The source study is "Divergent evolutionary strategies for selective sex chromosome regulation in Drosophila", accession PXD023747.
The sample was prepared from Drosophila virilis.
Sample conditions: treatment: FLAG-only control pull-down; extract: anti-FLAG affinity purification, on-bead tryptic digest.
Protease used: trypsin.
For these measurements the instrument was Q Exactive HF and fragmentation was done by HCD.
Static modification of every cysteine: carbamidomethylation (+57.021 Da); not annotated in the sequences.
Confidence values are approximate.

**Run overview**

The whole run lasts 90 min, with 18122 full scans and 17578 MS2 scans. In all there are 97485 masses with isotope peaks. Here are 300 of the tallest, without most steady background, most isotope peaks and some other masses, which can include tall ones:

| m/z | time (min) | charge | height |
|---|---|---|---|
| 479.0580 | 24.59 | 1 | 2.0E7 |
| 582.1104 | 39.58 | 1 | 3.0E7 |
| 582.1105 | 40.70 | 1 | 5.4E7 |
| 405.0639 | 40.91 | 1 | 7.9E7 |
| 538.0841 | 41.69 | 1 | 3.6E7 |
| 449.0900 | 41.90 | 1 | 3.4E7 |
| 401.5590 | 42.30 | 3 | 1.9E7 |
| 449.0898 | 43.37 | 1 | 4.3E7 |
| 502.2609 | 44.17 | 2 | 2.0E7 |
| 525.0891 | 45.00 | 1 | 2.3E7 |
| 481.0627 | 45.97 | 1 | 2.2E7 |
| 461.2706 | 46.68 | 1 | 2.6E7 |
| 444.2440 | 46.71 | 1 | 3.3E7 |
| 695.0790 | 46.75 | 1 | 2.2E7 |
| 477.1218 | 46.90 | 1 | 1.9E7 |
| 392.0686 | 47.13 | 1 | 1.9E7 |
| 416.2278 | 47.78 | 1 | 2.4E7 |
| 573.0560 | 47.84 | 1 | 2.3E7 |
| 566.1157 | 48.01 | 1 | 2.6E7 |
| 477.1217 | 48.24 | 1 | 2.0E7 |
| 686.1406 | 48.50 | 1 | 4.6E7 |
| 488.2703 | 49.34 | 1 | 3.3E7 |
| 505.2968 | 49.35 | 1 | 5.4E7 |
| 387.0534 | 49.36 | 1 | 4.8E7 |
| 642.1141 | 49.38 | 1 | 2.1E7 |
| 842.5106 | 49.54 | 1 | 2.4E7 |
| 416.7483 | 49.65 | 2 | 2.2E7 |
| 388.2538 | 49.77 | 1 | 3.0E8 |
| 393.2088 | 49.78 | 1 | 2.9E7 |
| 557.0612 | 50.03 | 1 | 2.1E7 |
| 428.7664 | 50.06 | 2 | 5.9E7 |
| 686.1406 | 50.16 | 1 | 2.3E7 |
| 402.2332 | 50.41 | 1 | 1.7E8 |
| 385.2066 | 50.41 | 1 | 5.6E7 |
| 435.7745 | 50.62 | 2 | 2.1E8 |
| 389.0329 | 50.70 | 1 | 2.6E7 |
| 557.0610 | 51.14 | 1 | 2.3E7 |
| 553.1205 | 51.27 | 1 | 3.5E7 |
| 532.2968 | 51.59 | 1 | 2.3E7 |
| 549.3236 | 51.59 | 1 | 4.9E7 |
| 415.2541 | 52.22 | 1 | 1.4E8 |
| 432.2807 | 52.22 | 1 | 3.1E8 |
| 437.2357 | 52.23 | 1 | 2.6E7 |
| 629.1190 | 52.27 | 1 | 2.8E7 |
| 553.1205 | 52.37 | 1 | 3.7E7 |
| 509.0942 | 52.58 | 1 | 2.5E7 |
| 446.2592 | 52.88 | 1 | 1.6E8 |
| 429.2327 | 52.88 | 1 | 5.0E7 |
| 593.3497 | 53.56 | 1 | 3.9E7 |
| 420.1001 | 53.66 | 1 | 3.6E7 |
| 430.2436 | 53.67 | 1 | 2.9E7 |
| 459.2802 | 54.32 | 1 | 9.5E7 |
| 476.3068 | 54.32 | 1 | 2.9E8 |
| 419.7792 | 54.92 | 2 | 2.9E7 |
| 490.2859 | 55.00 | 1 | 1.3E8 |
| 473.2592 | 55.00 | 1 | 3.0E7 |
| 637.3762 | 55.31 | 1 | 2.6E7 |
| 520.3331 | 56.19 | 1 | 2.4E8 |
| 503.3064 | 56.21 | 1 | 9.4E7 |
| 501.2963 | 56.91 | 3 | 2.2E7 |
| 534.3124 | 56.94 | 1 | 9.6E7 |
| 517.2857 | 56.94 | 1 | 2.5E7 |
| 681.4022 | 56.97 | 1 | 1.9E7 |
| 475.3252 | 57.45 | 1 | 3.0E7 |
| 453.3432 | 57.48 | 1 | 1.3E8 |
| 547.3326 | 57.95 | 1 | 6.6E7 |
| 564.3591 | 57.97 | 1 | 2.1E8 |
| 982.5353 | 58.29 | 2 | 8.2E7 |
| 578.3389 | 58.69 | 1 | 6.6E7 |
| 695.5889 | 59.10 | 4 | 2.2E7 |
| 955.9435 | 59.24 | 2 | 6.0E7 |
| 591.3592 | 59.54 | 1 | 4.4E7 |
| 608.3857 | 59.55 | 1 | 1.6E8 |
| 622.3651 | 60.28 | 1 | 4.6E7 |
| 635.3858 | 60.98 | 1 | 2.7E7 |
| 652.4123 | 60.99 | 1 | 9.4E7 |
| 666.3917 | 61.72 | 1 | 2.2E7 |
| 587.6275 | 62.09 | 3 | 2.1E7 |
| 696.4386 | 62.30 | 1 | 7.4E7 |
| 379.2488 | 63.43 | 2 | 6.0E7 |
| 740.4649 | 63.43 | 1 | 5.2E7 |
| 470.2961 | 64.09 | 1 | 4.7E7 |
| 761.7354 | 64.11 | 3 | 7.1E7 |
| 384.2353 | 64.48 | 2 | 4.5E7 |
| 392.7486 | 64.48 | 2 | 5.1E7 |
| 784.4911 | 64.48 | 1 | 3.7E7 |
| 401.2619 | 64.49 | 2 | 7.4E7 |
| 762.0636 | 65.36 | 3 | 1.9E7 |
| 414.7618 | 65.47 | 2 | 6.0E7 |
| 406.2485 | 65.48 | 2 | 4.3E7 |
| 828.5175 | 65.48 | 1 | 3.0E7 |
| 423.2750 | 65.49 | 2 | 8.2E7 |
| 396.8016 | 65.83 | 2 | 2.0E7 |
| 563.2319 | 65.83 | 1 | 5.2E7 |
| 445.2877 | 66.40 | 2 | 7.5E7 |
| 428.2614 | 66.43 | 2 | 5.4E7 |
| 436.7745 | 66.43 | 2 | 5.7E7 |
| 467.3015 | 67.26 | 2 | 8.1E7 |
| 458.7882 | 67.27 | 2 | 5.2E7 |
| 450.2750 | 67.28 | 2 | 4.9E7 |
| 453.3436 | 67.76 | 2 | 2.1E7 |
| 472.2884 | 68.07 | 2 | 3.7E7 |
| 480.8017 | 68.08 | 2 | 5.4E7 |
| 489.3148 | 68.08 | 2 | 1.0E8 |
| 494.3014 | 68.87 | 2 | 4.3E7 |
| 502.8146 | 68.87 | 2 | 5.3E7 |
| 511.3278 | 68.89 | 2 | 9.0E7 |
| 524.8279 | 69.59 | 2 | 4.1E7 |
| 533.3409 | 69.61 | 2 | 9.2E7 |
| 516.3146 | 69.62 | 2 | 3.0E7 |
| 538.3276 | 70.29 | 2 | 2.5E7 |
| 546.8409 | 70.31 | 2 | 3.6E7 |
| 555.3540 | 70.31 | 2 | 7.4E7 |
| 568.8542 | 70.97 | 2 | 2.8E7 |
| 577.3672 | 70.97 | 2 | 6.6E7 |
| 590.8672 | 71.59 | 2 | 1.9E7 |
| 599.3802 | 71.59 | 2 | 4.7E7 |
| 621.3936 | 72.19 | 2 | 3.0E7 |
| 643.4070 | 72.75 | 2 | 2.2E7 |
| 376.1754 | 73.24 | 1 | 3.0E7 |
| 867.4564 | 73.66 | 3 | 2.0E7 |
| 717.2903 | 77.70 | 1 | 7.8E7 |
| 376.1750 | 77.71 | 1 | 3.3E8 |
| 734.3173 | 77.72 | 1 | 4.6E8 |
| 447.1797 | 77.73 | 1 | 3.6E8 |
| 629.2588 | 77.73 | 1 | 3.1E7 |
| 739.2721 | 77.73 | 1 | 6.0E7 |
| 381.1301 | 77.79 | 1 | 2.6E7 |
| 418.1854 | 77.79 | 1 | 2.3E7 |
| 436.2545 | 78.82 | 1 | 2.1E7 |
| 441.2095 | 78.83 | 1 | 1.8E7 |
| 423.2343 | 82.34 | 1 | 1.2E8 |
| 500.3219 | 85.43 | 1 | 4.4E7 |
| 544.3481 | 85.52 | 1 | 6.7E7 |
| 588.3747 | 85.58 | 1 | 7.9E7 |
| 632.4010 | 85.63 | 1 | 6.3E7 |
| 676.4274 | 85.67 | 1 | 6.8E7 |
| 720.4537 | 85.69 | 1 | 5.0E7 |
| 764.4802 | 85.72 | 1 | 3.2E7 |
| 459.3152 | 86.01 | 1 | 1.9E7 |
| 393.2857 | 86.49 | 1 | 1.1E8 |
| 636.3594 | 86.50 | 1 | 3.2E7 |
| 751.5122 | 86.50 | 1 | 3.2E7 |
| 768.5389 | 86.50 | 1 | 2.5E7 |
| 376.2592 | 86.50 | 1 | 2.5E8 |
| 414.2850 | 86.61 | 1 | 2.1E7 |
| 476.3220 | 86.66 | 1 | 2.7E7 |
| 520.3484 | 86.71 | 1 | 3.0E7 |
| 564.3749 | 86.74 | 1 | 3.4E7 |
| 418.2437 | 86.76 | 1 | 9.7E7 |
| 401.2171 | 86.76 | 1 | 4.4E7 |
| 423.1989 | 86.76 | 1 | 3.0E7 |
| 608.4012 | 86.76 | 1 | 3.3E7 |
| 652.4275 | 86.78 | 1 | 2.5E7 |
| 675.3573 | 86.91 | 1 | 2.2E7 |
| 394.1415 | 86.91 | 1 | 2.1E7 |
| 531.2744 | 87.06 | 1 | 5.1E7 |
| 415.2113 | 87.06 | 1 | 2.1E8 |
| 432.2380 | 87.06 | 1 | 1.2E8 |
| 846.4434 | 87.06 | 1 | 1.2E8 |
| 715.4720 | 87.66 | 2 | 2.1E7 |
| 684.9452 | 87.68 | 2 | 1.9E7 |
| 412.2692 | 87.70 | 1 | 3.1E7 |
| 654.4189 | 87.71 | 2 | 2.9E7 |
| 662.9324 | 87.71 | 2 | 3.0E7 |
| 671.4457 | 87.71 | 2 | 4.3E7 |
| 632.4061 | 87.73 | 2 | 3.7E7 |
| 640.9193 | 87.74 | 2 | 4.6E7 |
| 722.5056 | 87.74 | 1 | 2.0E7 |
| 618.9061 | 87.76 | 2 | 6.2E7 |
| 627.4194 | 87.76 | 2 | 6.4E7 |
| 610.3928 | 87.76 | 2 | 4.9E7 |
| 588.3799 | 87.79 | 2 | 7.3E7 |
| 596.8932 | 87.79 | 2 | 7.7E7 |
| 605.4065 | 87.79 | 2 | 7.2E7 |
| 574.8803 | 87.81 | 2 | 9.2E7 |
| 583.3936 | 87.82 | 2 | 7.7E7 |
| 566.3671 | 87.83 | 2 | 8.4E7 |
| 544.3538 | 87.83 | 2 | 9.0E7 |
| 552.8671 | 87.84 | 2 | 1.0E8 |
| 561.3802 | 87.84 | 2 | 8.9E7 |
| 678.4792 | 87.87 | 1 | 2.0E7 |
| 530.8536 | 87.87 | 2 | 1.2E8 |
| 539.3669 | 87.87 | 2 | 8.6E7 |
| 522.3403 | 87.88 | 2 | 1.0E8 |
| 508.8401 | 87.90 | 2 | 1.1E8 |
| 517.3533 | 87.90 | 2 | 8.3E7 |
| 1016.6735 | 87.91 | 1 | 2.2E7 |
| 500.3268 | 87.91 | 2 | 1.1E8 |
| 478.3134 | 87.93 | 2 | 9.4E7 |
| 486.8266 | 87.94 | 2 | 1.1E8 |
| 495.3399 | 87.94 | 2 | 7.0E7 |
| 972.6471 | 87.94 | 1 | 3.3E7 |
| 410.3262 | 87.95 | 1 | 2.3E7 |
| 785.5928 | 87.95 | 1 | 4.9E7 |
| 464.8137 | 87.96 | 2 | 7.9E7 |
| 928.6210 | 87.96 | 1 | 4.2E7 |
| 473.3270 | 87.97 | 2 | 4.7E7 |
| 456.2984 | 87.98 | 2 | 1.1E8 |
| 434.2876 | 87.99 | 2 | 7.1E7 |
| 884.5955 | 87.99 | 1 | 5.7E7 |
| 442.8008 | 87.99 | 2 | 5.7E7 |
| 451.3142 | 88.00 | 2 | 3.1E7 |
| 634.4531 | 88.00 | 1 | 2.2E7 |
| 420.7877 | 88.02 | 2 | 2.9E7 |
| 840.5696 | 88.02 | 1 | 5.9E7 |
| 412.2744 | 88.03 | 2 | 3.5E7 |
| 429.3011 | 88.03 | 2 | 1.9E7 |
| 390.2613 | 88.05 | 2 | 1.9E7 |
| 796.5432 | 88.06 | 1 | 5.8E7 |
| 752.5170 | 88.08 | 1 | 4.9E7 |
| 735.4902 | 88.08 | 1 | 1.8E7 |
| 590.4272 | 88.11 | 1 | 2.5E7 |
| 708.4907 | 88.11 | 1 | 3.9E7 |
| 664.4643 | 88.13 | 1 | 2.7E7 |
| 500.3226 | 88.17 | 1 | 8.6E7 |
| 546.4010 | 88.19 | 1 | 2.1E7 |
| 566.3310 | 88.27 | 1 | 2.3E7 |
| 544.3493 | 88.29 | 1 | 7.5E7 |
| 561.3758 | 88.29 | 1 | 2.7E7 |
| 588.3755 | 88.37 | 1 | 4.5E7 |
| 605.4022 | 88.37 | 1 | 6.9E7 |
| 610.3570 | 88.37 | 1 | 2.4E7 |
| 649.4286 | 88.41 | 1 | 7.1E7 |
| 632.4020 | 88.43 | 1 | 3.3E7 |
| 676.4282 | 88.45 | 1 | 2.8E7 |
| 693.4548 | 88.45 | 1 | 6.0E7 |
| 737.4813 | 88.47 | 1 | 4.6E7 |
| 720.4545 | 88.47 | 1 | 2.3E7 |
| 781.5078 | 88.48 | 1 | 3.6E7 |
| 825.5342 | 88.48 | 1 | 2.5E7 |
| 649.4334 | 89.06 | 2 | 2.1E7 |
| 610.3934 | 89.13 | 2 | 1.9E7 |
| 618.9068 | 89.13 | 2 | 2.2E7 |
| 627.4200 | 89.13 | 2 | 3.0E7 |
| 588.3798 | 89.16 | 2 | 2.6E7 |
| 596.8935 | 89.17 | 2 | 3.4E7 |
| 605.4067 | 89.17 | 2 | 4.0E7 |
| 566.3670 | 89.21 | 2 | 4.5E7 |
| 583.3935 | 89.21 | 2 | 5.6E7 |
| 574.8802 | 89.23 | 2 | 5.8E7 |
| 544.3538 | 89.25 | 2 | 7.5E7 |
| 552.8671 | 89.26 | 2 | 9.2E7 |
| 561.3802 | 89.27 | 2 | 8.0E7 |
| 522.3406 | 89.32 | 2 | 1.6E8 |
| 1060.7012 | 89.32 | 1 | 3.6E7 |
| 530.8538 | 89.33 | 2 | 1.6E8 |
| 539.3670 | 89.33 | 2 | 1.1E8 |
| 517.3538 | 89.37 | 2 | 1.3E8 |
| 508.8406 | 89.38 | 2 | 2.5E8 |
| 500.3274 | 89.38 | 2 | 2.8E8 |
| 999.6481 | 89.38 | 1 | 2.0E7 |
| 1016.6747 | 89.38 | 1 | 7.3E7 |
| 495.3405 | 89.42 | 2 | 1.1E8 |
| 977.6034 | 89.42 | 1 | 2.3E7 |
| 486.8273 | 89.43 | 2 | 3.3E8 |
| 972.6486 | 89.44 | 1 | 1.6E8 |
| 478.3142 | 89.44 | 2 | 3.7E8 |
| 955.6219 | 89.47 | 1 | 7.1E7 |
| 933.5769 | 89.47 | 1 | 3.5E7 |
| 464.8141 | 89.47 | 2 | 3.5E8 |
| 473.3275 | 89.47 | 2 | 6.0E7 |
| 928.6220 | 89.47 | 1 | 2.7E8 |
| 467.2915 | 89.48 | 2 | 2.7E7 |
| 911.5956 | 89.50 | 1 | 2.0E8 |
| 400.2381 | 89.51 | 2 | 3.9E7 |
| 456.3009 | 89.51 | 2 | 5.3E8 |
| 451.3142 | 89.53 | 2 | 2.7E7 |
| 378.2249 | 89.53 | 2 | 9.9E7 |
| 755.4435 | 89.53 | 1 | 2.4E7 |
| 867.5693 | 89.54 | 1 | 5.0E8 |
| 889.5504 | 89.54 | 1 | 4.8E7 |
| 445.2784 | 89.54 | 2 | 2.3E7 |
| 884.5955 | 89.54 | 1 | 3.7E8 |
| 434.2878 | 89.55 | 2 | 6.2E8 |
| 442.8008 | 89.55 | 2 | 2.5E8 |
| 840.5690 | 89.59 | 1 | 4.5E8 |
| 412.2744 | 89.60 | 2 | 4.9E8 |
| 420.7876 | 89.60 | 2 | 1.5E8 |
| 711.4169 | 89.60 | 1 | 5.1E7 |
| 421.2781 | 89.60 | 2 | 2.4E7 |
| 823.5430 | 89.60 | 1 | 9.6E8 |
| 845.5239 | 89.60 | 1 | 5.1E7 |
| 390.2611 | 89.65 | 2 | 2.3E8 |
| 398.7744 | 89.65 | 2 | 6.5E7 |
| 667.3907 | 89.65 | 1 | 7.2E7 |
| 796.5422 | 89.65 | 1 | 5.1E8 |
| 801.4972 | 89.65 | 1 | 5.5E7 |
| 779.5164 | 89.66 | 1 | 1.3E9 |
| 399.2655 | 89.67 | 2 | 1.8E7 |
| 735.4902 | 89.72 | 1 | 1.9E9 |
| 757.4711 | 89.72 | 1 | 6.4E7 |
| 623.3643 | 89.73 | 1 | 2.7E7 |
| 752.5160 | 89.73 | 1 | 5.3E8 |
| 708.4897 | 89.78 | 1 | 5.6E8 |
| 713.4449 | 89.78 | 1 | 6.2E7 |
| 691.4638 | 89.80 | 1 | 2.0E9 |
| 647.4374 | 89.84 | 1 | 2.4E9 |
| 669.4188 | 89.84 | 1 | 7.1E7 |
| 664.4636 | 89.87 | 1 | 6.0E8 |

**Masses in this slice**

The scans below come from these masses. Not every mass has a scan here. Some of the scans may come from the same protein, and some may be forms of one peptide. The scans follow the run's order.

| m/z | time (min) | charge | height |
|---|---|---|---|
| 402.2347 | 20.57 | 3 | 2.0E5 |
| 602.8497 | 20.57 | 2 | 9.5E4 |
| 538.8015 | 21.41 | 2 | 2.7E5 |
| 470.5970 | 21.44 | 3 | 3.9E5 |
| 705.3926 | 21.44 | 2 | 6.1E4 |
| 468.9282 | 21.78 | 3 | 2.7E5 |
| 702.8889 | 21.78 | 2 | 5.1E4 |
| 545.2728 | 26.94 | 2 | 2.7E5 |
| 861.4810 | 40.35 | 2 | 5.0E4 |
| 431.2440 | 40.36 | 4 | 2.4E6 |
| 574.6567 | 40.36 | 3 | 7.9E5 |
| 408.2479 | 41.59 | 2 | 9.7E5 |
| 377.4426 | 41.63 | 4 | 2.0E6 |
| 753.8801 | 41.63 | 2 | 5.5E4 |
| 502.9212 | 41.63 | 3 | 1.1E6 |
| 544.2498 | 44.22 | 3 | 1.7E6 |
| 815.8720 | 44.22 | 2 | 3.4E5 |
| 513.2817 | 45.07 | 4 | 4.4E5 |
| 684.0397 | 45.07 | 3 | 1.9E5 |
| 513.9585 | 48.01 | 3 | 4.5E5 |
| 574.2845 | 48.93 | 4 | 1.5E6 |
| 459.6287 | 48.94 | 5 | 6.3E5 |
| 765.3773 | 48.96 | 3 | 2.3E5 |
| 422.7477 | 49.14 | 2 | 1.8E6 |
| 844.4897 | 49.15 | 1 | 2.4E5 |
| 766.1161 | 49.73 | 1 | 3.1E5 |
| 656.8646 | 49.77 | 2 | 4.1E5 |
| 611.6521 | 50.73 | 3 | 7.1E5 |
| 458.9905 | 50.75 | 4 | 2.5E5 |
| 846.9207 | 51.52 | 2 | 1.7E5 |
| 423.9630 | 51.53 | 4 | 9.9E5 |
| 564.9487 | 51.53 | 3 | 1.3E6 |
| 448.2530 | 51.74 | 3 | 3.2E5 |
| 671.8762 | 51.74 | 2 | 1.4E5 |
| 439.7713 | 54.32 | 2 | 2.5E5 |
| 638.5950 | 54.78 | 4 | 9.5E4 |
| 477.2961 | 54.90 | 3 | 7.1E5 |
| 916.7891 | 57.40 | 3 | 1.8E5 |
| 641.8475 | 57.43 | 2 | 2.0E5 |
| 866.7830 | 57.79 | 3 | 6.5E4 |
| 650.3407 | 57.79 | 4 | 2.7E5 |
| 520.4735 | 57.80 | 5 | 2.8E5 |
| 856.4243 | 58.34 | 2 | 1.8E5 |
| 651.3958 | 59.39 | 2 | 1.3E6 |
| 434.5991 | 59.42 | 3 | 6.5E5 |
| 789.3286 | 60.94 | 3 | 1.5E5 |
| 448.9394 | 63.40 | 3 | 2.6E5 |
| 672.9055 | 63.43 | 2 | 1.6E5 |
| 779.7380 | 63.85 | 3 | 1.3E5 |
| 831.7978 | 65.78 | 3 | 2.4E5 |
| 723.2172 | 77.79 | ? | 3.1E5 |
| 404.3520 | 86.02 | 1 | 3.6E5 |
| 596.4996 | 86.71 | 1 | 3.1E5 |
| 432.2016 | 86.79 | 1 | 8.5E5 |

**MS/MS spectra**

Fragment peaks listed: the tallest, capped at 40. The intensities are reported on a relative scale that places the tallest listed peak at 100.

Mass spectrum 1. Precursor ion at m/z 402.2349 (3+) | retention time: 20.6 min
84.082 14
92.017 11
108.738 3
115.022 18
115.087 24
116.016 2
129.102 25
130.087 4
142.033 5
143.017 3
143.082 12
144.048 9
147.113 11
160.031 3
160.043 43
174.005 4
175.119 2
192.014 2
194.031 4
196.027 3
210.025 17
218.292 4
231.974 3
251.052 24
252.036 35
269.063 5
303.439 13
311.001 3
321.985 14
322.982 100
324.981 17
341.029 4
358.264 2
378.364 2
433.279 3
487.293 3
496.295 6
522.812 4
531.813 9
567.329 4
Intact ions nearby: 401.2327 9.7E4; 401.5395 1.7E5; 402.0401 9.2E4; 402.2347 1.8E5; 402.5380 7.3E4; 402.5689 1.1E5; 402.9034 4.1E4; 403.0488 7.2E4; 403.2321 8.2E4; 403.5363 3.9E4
Suggested sequence: AAATETKVSAKK
Confidence: highly likely
Fragment matches:
ion	m/z
immonium K-NH3	84.08
a2+	115.09
y1-H2O+	129.10
y1-NH3+	130.09
b2+	143.08
y1+	147.11
y4+	433.28
y9-H2O++	487.29
y9++	496.30
y10-H2O++	522.81
y10++	531.81
y11++	567.33

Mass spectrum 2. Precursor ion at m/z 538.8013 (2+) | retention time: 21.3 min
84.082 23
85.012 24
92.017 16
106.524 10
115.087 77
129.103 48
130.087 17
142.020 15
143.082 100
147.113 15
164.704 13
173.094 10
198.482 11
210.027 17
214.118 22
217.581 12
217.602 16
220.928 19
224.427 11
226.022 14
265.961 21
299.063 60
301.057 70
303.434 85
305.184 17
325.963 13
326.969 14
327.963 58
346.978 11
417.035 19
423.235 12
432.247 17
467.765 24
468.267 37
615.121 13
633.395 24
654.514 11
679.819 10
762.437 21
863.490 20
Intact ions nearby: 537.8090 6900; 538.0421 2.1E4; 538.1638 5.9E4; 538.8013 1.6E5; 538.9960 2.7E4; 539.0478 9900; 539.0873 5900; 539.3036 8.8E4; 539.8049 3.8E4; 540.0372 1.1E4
Against scan 1, the neutral mass is about 128.09 Da lighter. The peaks in common include that scan's b2+ and y1+. Shifted by that mass, divided by the ion's charge: that scan's y4+ to 305.18 (y3+ here), y9++ to 432.25 (y8++ here), y10++ to 467.77 (y9++ here).
Suggested sequence: AAATETKVSAK
Confidence: almost certain
Fragment matches:
ion	m/z
immonium K-NH3	84.08
a2+	115.09
y1-H2O+	129.10
y1-NH3+	130.09
b2+	143.08
y1+	147.11
b3+	214.12
y3+	305.18
y8++	432.25
y9++	467.77
y6+	633.40
y7+	762.44
y8+	863.49

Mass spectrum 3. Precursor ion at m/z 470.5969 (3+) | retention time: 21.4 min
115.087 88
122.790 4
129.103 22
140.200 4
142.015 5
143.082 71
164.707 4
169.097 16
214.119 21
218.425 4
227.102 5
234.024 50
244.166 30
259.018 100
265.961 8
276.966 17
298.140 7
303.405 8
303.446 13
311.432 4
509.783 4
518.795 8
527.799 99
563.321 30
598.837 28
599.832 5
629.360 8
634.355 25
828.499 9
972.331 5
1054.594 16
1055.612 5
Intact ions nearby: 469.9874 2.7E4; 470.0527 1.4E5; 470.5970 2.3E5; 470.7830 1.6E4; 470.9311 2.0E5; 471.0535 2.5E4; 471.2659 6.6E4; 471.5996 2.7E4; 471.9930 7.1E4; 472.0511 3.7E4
Suggested sequence: AAAAAPEAKKEQPK
Confidence: almost certain
Fragment matches:
ion	m/z
a2+	115.09
y1-H2O+	129.10
b2+	143.08
int(AP)	169.10
b3+	214.12
int(PE)	227.10
y2+	244.17
int(APE)	298.14
y9-H2O++	518.80
y9++	527.80
y10++	563.32
y11++	598.84
y5+	629.36
y12++	634.36
y7+	828.50
y9+	1054.59

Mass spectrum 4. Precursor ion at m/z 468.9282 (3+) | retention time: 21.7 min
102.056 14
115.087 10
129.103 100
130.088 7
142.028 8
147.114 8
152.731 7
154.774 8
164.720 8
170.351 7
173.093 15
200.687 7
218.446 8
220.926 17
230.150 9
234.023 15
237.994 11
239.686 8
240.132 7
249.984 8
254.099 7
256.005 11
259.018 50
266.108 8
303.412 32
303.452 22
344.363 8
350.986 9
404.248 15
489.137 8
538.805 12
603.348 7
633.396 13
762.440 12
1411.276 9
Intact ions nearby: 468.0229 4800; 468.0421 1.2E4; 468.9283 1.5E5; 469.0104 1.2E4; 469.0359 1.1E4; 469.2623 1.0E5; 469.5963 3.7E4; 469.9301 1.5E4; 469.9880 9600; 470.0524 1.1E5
Compared with scan 2, the neutral mass is about 328.17 Da heavier. Shared peaks include that scan's y1+, y6+ and y7+.
Suggested sequence: AEKAAATETKVSAK
Confidence: highly likely
Fragment matches:
ion	m/z
immonium E	102.06
y1-H2O+	129.10
y1-NH3+	130.09
y1+	147.11
a2+	173.09
y4+	404.25
y11++	538.81
y6+	633.40
y7+	762.44

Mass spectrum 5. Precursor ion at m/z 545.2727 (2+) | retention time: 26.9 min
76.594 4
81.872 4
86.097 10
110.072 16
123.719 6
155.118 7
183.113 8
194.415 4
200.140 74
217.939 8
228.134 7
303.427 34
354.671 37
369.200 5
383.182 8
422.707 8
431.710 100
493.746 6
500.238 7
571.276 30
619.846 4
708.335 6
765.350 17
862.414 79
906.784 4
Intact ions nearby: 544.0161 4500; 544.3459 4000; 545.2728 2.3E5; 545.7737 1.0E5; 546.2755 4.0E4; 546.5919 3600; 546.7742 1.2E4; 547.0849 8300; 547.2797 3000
Suggested sequence: NLPGHAMGHR
Confidence: almost certain
Fragment matches:
ion	m/z
immonium L/I	86.10
immonium H	110.07
a2+	200.14
b2+	228.13
y6++	354.67
y3+	369.20
y7++	383.18
y8++	431.71
y4+	500.24
y5+	571.28
y6+	708.34
y7+	765.35
y8+	862.41

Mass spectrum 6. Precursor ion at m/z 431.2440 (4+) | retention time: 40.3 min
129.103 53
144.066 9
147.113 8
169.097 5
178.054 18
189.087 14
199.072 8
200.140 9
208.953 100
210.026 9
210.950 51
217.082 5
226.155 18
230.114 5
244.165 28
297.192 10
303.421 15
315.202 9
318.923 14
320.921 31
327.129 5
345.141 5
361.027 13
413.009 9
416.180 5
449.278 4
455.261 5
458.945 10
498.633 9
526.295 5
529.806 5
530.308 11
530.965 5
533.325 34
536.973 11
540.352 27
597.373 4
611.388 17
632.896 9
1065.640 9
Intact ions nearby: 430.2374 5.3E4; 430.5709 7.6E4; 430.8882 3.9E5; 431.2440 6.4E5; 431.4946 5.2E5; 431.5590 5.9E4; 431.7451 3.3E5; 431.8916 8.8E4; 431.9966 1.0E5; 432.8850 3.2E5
Suggested sequence: [+42.0106]-ADTQAKPAASKAPKAPK
Confidence: almost certain
Fragment matches:
ion	m/z
y1-H2O+	129.10
y1+	147.11
y2-H2O+	226.16
int(AAS)	230.11
y2+	244.17
y3-H2O+	297.19
y3+	315.20
int(DTQ-H2O)	327.13
int(DTQ)	345.14
int(DTQA)	416.18
y9++	449.28
int(PAASK)	455.26
y15+++	498.63
int(PAASKA)	526.30
y11++	533.33
y16+++	536.97
y5+	540.35
y12++	597.37
y6+	611.39
y13++	632.90
y11+	1065.64

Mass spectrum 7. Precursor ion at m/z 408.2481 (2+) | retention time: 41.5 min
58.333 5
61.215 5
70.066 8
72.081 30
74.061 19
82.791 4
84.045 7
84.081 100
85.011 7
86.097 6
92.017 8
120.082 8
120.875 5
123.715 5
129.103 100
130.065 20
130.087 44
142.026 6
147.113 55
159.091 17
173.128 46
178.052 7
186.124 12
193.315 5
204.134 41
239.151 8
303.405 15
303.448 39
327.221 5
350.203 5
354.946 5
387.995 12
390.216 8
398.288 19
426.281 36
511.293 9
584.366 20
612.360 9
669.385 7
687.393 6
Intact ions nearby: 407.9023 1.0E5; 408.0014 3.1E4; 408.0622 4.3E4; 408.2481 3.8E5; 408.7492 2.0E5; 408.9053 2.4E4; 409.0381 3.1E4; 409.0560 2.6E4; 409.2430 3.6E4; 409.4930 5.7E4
Suggested sequence: VRAVWGK
Confidence: less likely
Fragment matches:
ion	m/z
immonium V	72.08
immonium K-NH3	84.08
y1-H2O+	129.10
y1-NH3+	130.09
y1+	147.11
immonium W	159.09
y2-H2O+	186.12
y2+	204.13
b2-NH3+	239.15
y6-NH3++	350.20
y3+	390.22
a4+	398.29
b4+	426.28
a5+	584.37
b5+	612.36
b6+	669.39

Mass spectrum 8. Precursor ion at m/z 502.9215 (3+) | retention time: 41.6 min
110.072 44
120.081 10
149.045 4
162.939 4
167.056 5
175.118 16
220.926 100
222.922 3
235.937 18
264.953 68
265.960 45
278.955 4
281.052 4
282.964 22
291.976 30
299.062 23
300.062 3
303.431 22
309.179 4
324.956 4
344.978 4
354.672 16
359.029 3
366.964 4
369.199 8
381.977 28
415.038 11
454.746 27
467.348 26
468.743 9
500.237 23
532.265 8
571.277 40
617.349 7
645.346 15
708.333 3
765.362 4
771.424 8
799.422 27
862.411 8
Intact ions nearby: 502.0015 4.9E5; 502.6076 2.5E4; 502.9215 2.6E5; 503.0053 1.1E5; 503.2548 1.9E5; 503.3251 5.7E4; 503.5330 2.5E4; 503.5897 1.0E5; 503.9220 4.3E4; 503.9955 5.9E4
Against scan 5, the neutral mass is about 417.21 Da heavier. The peaks in common include that scan's y3+, y4+, y5+, y6+, y6++, y7+ and y8+. Shifted by that mass: that scan's b2+ to 645.35 (b5+ here).
Suggested sequence: FNRNLPGHAMGHR
Confidence: almost certain
Fragment matches:
ion	m/z
immonium H	110.07
immonium F	120.08
y1+	175.12
y6++	354.67
y3+	369.20
b8++	468.74
y4+	500.24
b4+	532.27
y5+	571.28
a5+	617.35
b5+	645.35
y6+	708.33
y7+	765.36
a7+	771.42
b7+	799.42
y8+	862.41

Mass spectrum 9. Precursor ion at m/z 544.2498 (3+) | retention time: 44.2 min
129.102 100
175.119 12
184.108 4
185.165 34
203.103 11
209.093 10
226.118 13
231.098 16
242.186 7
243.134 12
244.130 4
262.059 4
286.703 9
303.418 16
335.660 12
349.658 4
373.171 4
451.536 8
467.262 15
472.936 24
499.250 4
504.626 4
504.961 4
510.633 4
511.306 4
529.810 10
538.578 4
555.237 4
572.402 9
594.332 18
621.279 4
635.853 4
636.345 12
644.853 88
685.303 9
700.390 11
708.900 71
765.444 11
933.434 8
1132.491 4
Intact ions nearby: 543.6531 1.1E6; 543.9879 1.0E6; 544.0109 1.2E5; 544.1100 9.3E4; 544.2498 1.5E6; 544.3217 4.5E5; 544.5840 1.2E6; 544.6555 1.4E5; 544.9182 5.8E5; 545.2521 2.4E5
Suggested sequence: DKESTHAEYAHTEL
Confidence: highly likely
Fragment matches:
ion	m/z
b2-H2O+	226.12
y2-H2O+	243.13
b2+	244.13
b6++	349.66
b3+	373.17
y4+	499.25
parent-NH3+++	538.58
y12-H2O++	685.30
y8+	933.43
b10+	1132.49

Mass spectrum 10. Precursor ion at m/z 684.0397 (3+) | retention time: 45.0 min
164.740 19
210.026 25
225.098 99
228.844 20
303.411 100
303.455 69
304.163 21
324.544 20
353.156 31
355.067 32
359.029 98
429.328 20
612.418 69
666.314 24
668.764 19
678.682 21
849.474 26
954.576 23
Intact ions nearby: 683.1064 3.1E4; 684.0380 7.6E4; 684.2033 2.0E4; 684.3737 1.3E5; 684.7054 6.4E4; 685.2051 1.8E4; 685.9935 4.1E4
Suggested sequence: SHQALENTSKVQDPIVKR
Confidence: highly likely
Fragment matches:
ion	m/z
b2+	225.10
b3+	353.16
y5+	612.42
b6+	666.31
y15++	849.47
y8+	954.58

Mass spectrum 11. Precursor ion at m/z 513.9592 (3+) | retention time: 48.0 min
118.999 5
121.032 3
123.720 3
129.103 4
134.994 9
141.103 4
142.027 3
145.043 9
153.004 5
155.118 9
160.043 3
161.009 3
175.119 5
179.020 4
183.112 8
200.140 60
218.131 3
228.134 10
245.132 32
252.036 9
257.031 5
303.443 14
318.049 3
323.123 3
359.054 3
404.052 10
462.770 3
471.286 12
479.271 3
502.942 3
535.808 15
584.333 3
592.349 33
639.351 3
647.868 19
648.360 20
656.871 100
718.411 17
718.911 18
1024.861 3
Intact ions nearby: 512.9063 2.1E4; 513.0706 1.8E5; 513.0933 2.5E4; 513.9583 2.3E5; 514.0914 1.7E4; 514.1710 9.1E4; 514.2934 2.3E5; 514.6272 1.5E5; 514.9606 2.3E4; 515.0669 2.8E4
Suggested sequence: NIELEVRNPTKAR
Confidence: almost certain
Fragment matches:
ion	m/z
y1+	175.12
a2+	200.14
b2+	228.13
y8-NH3++	462.77
y8++	471.29
y9++	535.81
y10++	592.35
b11-NH3++	639.35
y11-NH3++	648.36
y11++	656.87

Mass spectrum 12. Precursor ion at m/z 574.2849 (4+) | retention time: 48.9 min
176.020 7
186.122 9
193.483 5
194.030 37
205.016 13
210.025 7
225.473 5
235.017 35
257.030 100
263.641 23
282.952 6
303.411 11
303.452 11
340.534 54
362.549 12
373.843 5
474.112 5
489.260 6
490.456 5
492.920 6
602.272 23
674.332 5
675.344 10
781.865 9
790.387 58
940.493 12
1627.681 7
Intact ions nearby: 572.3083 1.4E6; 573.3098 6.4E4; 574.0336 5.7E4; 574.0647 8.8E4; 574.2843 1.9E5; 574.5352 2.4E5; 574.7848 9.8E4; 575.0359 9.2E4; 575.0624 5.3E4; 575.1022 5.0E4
Suggested sequence: GKGNNMIPNQHYHKWWQR
Confidence: highly likely
Fragment matches:
ion	m/z
b2+	186.12
y3+	489.26
b6+	602.27
y4+	675.34
y11-NH3++	781.87
y11++	790.39
y6+	940.49

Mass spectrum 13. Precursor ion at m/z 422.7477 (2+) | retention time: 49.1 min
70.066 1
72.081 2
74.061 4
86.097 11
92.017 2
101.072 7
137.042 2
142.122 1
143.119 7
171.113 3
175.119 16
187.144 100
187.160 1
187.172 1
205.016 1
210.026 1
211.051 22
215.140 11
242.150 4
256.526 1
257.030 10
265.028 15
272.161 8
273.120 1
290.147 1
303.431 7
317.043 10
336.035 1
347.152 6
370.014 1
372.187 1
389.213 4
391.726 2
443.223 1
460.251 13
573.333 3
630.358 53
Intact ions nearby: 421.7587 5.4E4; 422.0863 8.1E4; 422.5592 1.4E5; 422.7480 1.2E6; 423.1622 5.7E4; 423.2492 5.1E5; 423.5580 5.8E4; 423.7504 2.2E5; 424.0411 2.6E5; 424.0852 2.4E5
Suggested sequence: TIGIAVDR
Confidence: almost certain
Fragment matches:
ion	m/z
immonium V	72.08
a1+	74.06
immonium L/I	86.10
int(IG-CO)	143.12
int(IG)	171.11
y1+	175.12
a2+	187.14
b2+	215.14
int(GIA)	242.15
b3+	272.16
y2-NH3+	273.12
y2+	290.15
y3-NH3+	372.19
y3+	389.21
y4-NH3+	443.22
y4+	460.25
y5+	573.33
y6+	630.36

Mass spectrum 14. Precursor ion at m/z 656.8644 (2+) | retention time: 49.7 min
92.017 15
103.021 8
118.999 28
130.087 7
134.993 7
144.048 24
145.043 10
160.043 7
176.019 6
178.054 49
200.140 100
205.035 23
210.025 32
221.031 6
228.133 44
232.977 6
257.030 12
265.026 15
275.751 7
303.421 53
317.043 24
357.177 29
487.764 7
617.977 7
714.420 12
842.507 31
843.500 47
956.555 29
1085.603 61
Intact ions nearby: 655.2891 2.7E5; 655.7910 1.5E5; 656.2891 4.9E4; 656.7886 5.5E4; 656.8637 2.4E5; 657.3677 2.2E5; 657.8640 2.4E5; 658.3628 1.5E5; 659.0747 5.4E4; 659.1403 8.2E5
Suggested sequence: NIELEVRNPTK
Confidence: highly likely
Fragment matches:
ion	m/z
y1-NH3+	130.09
a2+	200.14
b2+	228.13
b3+	357.18
y6+	714.42
y8+	956.56
y9+	1085.60

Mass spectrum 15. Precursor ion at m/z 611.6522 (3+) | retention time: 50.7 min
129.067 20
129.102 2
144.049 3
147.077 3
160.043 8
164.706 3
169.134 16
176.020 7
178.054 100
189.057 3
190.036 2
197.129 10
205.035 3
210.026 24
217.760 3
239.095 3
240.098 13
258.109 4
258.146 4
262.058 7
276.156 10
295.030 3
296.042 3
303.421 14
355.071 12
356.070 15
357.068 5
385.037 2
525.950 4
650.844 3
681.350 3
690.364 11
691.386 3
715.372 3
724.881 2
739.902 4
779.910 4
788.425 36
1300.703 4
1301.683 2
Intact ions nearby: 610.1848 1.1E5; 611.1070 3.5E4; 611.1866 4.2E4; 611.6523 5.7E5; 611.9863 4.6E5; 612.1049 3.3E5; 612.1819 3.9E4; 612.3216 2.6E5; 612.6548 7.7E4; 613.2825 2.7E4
Suggested sequence: EQPVVEFREVTKDEK
Confidence: highly likely
Fragment matches:
ion	m/z
y1-H2O+	129.10
b2-H2O+	240.10
b2+	258.11
y2-H2O+	258.15
y2+	276.16
y13+++	525.95
y11++	690.36
y12++	739.90
y13-NH3++	779.91
y13++	788.43

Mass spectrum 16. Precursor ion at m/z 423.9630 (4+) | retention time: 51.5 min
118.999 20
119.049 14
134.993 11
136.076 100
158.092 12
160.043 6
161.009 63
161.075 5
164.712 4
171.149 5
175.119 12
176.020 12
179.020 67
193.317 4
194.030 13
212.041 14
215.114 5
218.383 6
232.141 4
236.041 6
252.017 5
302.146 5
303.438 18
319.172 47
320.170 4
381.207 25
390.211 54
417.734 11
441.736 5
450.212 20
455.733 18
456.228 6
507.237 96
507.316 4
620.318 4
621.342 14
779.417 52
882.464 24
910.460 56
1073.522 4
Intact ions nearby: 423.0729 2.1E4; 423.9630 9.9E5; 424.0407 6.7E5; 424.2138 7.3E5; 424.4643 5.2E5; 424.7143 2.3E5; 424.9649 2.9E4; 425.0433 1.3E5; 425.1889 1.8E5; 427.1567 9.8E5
Suggested sequence: LRHVDTGMYLGMSGR
Confidence: almost certain
Fragment matches:
ion	m/z
immonium Y	136.08
y1-NH3+	158.09
y1+	175.12
y2-NH3+	215.11
y2+	232.14
y3-NH3+	302.15
y3+	319.17
b7-H2O++	381.21
b7++	390.21
y4+	450.21
b8++	455.73
y5+	507.24
y6+	620.32
b5+	621.34
b7+	779.42
a8+	882.46
b8+	910.46
b9+	1073.52

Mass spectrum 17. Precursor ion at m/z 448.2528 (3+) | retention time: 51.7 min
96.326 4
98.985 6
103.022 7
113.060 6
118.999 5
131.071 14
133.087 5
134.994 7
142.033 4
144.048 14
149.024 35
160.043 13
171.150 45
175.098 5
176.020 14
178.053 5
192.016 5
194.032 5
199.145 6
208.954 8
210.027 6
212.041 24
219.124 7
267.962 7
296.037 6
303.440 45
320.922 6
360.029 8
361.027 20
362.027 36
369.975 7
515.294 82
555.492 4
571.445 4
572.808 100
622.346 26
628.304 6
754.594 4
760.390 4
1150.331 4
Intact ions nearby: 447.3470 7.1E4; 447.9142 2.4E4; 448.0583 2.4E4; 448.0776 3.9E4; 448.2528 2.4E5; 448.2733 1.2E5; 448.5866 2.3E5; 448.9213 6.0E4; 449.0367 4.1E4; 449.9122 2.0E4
Suggested sequence: VVDLRNELQTR
Confidence: highly likely
Fragment matches:
ion	m/z
a2+	171.15
b2+	199.15
y8++	515.29
y9++	572.81
y10++	622.35
y6+	760.39

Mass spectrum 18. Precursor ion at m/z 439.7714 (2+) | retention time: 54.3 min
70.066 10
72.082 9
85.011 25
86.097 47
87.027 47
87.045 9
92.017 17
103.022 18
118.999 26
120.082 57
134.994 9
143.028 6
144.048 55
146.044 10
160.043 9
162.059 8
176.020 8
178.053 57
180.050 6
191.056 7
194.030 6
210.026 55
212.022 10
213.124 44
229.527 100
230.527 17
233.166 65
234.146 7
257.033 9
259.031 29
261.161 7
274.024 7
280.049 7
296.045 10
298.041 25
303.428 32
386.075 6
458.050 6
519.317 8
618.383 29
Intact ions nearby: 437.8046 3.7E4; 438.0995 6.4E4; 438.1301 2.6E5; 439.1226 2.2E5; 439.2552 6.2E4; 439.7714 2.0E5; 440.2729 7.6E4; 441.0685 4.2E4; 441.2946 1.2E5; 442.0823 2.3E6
Suggested sequence: FIVATLSK
Confidence: highly likely
Fragment matches:
ion	m/z
immonium V	72.08
immonium L/I	86.10
immonium F	120.08
a2+	233.17
y2+	234.15
b2+	261.16
y5+	519.32
y6+	618.38

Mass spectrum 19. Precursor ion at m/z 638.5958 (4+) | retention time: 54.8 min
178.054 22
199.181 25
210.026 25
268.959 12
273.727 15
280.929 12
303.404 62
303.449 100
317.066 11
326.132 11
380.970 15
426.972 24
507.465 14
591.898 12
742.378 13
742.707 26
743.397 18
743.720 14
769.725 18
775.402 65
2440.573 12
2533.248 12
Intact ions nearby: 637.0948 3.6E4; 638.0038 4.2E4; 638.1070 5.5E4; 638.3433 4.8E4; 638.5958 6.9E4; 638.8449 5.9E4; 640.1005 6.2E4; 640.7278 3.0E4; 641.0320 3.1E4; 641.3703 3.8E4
Suggested sequence: KLANM[+15.9949]DKAFNLTGELLGNLNTTR picked at isotope +1
Confidence: about even
Fragment matches:
ion	m/z
y7+	775.40

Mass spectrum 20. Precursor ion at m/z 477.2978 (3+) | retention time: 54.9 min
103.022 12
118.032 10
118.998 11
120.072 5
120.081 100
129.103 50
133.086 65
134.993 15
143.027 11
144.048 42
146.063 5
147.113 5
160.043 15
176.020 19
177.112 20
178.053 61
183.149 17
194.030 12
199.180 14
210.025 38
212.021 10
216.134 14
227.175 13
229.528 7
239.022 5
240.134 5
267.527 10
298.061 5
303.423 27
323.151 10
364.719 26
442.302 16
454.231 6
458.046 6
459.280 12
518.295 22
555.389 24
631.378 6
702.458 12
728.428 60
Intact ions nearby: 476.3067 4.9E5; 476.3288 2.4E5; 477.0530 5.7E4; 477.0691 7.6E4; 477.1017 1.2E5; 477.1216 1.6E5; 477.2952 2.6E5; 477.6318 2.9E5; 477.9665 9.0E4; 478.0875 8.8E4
Suggested sequence: SKLILFPINEKK
Confidence: almost certain
Fragment matches:
ion	m/z
immonium F	120.08
y1-H2O+	129.10
y1+	147.11
b2+	216.13
y6++	364.72
b4+	442.30
int(PINE)	454.23
y4+	518.30
b5+	555.39
y5+	631.38
b6+	702.46
y6+	728.43

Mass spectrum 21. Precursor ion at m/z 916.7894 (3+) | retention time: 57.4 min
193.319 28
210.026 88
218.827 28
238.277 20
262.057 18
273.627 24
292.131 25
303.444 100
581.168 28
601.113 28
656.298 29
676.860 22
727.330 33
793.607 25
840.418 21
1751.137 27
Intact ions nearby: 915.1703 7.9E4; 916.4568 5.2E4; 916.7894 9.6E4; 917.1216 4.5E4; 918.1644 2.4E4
Suggested sequence: YQQLINESKQLTGSTTDLAGSSSYR picked at isotope +1
Confidence: about even
Fragment matches:
ion	m/z
b2+	292.13
y6+	656.30
y7+	727.33
y8+	840.42

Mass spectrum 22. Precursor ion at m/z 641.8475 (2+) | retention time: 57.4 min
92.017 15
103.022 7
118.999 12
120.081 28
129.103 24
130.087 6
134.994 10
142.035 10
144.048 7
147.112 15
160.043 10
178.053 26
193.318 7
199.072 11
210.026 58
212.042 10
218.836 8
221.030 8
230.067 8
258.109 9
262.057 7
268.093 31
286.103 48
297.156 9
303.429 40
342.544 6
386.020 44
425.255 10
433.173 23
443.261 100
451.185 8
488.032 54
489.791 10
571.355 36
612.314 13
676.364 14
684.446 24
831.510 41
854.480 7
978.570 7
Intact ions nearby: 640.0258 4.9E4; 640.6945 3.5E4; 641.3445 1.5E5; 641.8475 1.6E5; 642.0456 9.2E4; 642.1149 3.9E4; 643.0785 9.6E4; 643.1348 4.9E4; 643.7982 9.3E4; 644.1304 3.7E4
Suggested sequence: none found

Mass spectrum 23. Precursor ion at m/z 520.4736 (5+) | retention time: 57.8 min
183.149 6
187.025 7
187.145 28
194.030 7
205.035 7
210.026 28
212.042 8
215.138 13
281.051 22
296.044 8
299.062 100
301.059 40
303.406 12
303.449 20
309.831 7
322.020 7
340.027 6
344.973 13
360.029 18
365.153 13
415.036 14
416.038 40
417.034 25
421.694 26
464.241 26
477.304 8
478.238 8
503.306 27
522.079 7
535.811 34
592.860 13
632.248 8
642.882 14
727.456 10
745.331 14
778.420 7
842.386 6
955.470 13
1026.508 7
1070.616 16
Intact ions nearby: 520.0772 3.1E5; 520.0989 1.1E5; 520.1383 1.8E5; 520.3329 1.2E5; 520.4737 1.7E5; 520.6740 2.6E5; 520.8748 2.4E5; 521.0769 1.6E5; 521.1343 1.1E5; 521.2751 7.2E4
Suggested sequence: LCERGEPIACGATITLEHLTTKK
Confidence: highly likely
Fragment matches:
ion	m/z
b7++	421.69
y4+	477.30
b8++	478.24
y9++	535.81
y11++	642.88
y6+	727.46
b6+	745.33
y14-NH3++	778.42
b7+	842.39
b8+	955.47
b9+	1026.51
y9+	1070.62

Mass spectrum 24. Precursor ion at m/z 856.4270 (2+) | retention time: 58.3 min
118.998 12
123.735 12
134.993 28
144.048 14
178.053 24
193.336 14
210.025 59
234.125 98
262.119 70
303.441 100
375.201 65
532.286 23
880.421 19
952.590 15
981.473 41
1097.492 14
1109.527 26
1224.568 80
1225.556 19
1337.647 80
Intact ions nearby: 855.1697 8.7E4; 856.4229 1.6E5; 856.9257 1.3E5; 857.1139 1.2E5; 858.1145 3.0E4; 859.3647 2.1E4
Suggested sequence: NFILDQTNAYASAQR
Confidence: almost certain
Fragment matches:
ion	m/z
a2+	234.13
b2+	262.12
b3+	375.20
y5+	532.29
y8+	880.42
y9+	981.47
y10+	1109.53
y11+	1224.57
y12+	1337.65

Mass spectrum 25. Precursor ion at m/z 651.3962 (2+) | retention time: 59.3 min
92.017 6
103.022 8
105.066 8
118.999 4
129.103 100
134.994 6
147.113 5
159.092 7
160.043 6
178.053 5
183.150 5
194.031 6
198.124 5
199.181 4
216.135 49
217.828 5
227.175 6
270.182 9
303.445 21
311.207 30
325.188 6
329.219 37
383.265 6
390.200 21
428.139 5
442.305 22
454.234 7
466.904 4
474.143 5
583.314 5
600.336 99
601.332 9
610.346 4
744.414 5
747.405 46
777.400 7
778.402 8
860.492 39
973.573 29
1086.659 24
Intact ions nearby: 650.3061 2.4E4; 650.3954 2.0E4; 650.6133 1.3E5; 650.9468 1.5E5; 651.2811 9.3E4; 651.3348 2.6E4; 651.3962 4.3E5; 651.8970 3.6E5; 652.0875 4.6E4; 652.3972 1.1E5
Compared with scan 20, this peptide measures about 128.09 Da lighter. The peaks in common include that scan's b2+, b4+ and y1+. Shifted by that mass: that scan's y4+ to 390.20 (y3+ here), y6+ to 600.34 (y5+ here).
Suggested sequence: SKLILFPINEK
Confidence: almost certain
Fragment matches:
ion	m/z
y1-H2O+	129.10
y1+	147.11
b2-H2O+	198.12
int(LI-CO)	199.18
b2+	216.14
int(LI)	227.18
b3-H2O+	311.21
int(PIN)	325.19
b3+	329.22
y3+	390.20
b4+	442.31
int(PINE)	454.23
y5-NH3+	583.31
y5+	600.34
y6+	747.41
y7+	860.49
y8+	973.57
y9+	1086.66

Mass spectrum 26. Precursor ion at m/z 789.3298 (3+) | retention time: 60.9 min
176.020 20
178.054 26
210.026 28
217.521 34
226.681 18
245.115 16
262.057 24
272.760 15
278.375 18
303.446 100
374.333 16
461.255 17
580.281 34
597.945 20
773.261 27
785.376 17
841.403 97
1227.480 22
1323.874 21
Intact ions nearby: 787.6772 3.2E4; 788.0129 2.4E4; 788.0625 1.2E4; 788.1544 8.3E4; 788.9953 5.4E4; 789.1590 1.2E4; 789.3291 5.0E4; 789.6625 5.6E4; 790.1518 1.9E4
Suggested sequence: unknown

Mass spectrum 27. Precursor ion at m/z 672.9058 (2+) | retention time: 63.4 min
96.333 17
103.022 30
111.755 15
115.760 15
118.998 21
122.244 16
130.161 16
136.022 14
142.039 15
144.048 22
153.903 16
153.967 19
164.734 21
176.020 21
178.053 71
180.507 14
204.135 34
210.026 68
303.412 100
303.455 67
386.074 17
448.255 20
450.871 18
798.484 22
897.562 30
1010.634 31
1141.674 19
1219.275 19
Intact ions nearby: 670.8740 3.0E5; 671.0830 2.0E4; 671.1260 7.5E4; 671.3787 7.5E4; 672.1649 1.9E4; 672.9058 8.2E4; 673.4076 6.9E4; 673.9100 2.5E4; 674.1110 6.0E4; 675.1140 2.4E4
Suggested sequence: TSLRGLAVVLMGK
Confidence: highly likely
Fragment matches:
ion	m/z
y2+	204.14
y4+	448.26
b8+	798.48
b9+	897.56
b10+	1010.63
b11+	1141.67

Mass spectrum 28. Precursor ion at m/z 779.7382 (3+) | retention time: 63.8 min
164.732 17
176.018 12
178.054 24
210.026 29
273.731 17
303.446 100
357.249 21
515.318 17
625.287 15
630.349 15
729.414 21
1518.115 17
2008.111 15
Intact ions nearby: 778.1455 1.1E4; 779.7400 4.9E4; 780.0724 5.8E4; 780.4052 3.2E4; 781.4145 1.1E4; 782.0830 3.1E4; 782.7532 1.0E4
Suggested sequence: IGTFTDKQNEDLFVVDASPLK
Confidence: highly likely
Fragment matches:
ion	m/z
y3+	357.25
y5+	515.32
b11++	625.29
y6+	630.35
y7+	729.41

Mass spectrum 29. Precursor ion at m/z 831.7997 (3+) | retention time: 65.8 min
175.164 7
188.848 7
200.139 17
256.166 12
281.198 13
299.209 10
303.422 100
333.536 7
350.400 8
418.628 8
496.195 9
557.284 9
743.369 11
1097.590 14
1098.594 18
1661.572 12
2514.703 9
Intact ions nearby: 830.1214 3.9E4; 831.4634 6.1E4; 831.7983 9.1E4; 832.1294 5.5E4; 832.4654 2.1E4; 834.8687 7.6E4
Suggested sequence: AKVPTVGKNTPSLTEILAFYQSK picked at isotope +1
Confidence: about even
Fragment matches:
ion	m/z
b2+	200.14
b3-H2O+	281.20
b3+	299.21
y6+	743.37
y20++	1097.59
y9+	1098.59

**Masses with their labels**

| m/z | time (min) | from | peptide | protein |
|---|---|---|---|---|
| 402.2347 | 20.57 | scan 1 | AAATETKVSAKK | Large ribosomal subunit protein eL33 (B4LZC4) |
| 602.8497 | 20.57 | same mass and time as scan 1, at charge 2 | AAATETKVSAKK | Large ribosomal subunit protein eL33 (B4LZC4) |
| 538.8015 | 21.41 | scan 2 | AAATETKVSAK | Large ribosomal subunit protein eL33 (B4LZC4) |
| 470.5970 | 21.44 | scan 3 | AAAAAPEAKKEQPK | FK506-binding protein (B4MBJ9) |
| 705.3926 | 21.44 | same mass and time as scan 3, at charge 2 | AAAAAPEAKKEQPK | FK506-binding protein (B4MBJ9) |
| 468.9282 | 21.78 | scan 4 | AEKAAATETKVSAK | Large ribosomal subunit protein eL33 (B4LZC4) |
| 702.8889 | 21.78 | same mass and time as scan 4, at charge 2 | AEKAAATETKVSAK | Large ribosomal subunit protein eL33 (B4LZC4) |
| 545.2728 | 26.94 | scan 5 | NLPGHAMGHR | Large ribosomal subunit protein eL33 (B4LZC4) |
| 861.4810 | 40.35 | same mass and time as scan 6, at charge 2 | [+42.0106]-ADTQAKPAASKAPKAPK | Large ribosomal subunit protein eL33 (B4LZC4) |
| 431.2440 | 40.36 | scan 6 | [+42.0106]-ADTQAKPAASKAPKAPK | Large ribosomal subunit protein eL33 (B4LZC4) |
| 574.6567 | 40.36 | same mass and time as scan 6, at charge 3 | [+42.0106]-ADTQAKPAASKAPKAPK | Large ribosomal subunit protein eL33 (B4LZC4) |
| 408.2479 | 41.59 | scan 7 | VRAVWGK (only a guess) | Large ribosomal subunit protein eL33 (B4LZC4), if the peptide is right |
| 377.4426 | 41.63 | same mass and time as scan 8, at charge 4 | FNRNLPGHAMGHR | Large ribosomal subunit protein eL33 (B4LZC4) |
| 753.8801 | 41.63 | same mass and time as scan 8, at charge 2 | FNRNLPGHAMGHR | Large ribosomal subunit protein eL33 (B4LZC4) |
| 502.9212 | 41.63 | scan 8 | FNRNLPGHAMGHR | Large ribosomal subunit protein eL33 (B4LZC4) |
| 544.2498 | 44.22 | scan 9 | DKESTHAEYAHTEL | MIR domain-containing protein (B4M4W7) |
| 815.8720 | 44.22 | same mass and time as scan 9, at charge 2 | DKESTHAEYAHTEL | MIR domain-containing protein (B4M4W7) |
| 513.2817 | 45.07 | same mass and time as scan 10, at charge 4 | SHQALENTSKVQDPIVKR | Ribosome biogenesis protein NOP53 (B4MD84) |
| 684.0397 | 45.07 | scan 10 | SHQALENTSKVQDPIVKR | Ribosome biogenesis protein NOP53 (B4MD84) |
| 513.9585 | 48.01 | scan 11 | NIELEVRNPTKAR | Ribosome biogenesis protein NOP53 (B4MD84) |
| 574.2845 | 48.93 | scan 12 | GKGNNMIPNQHYHKWWQR | Large ribosomal subunit protein eL13 (B4M9F1) |
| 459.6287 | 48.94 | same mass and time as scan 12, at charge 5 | GKGNNMIPNQHYHKWWQR | Large ribosomal subunit protein eL13 (B4M9F1) |
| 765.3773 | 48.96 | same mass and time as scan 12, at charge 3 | GKGNNMIPNQHYHKWWQR | Large ribosomal subunit protein eL13 (B4M9F1) |
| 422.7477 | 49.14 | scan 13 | TIGIAVDR | Large ribosomal subunit protein eL13 (B4M9F1) |
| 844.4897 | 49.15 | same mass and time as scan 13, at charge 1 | TIGIAVDR | Large ribosomal subunit protein eL13 (B4M9F1) |
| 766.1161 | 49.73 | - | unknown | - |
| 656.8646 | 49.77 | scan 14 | NIELEVRNPTK | Ribosome biogenesis protein NOP53 (B4MD84) |
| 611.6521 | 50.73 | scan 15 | EQPVVEFREVTKDEK | Large ribosomal subunit protein eL13 (B4M9F1) |
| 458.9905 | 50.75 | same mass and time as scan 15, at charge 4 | EQPVVEFREVTKDEK | Large ribosomal subunit protein eL13 (B4M9F1) |
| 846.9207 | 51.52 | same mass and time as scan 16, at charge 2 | LRHVDTGMYLGMSGR | MIR domain-containing protein (B4M4W7) |
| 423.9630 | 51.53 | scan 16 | LRHVDTGMYLGMSGR | MIR domain-containing protein (B4M4W7) |
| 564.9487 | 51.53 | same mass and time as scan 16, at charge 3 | LRHVDTGMYLGMSGR | MIR domain-containing protein (B4M4W7) |
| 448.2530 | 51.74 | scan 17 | VVDLRNELQTR | SAP domain-containing protein (B4LMU6) |
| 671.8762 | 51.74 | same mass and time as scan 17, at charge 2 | VVDLRNELQTR | SAP domain-containing protein (B4LMU6) |
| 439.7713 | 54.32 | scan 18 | FIVATLSK | FK506-binding protein (B4MBJ9) |
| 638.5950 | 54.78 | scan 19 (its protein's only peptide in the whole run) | KLANM[+15.9949]DKAFNLTGELLGNLNTTR picked at isotope +1 (only a guess) | receptor protein-tyrosine kinase (B4LZ52), if the peptide is right (rests on one peptide) |
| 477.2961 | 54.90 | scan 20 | SKLILFPINEKK | Large ribosomal subunit protein eL13 (B4M9F1) |
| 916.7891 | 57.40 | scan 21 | YQQLINESKQLTGSTTDLAGSSSYR picked at isotope +1 (uncertain) | Uncharacterized protein, isoform A (B4LI40), if the peptide is right |
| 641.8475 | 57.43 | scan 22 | unknown | - |
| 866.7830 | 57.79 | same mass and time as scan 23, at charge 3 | LCERGEPIACGATITLEHLTTKK | MIR domain-containing protein (B4M4W7) |
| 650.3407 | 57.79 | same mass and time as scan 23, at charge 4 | LCERGEPIACGATITLEHLTTKK | MIR domain-containing protein (B4M4W7) |
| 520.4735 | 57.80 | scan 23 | LCERGEPIACGATITLEHLTTKK | MIR domain-containing protein (B4M4W7) |
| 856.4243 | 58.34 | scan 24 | NFILDQTNAYASAQR | SAP domain-containing protein (B4LMU6) |
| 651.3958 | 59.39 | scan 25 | SKLILFPINEK | Large ribosomal subunit protein eL13 (B4M9F1) |
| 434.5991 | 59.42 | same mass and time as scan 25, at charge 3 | SKLILFPINEK | Large ribosomal subunit protein eL13 (B4M9F1) |
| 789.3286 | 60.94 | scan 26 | unknown | - |
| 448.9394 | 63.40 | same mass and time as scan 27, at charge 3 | TSLRGLAVVLMGK | 60S acidic ribosomal protein P0 (B4LE06) |
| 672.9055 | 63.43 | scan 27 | TSLRGLAVVLMGK | 60S acidic ribosomal protein P0 (B4LE06) |
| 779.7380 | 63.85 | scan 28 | IGTFTDKQNEDLFVVDASPLK | Ribosome biogenesis protein NOP53 (B4MD84) |
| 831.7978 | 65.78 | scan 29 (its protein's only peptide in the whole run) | AKVPTVGKNTPSLTEILAFYQSK picked at isotope +1 (uncertain) | Uncharacterized protein, isoform D (B4LC04), if the peptide is right (rests on one peptide) |
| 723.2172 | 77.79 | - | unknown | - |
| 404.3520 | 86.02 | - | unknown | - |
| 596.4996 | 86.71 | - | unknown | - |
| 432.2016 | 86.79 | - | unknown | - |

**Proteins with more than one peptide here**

- Scans 1, 2, 4, 5, 6 and 8: 6 peptides of Large ribosomal subunit protein eL33 (Dvir\GJ24565, B4LZC4). These scans cover residues 2-18, 31-45 and 137-149 of its 159 residues. Scan 7 may belong here too.
- Scans 3 and 18: 2 peptides of FK506-binding protein (Dvir\GJ14288, B4MBJ9). These scans cover residues 47-54 and 225-238 of its 359 residues.
- Scans 9, 16 and 23: 3 peptides of MIR domain-containing protein (Dvir\GJ11011, B4M4W7). These scans cover residues 82-104, 153-167 and 203-216 of its 216 residues.
- Scans 10, 11, 14 and 28: 4 peptides of Ribosome biogenesis protein NOP53 (Dvir\GJ15381, B4MD84). These scans cover residues 42-62, 84-101 and 112-124 of its 479 residues.
- Scans 12, 13, 15, 20 and 25: 5 peptides of Large ribosomal subunit protein eL13 (Dvir\GJ17923, B4M9F1). These scans cover residues 2-19, 92-99, 121-132 and 159-173 of its 217 residues.
- Scans 17 and 24: 2 peptides of SAP domain-containing protein (Dvir\GJ21813, B4LMU6). These scans cover residues 11-21 and 787-801 of its 1298 residues.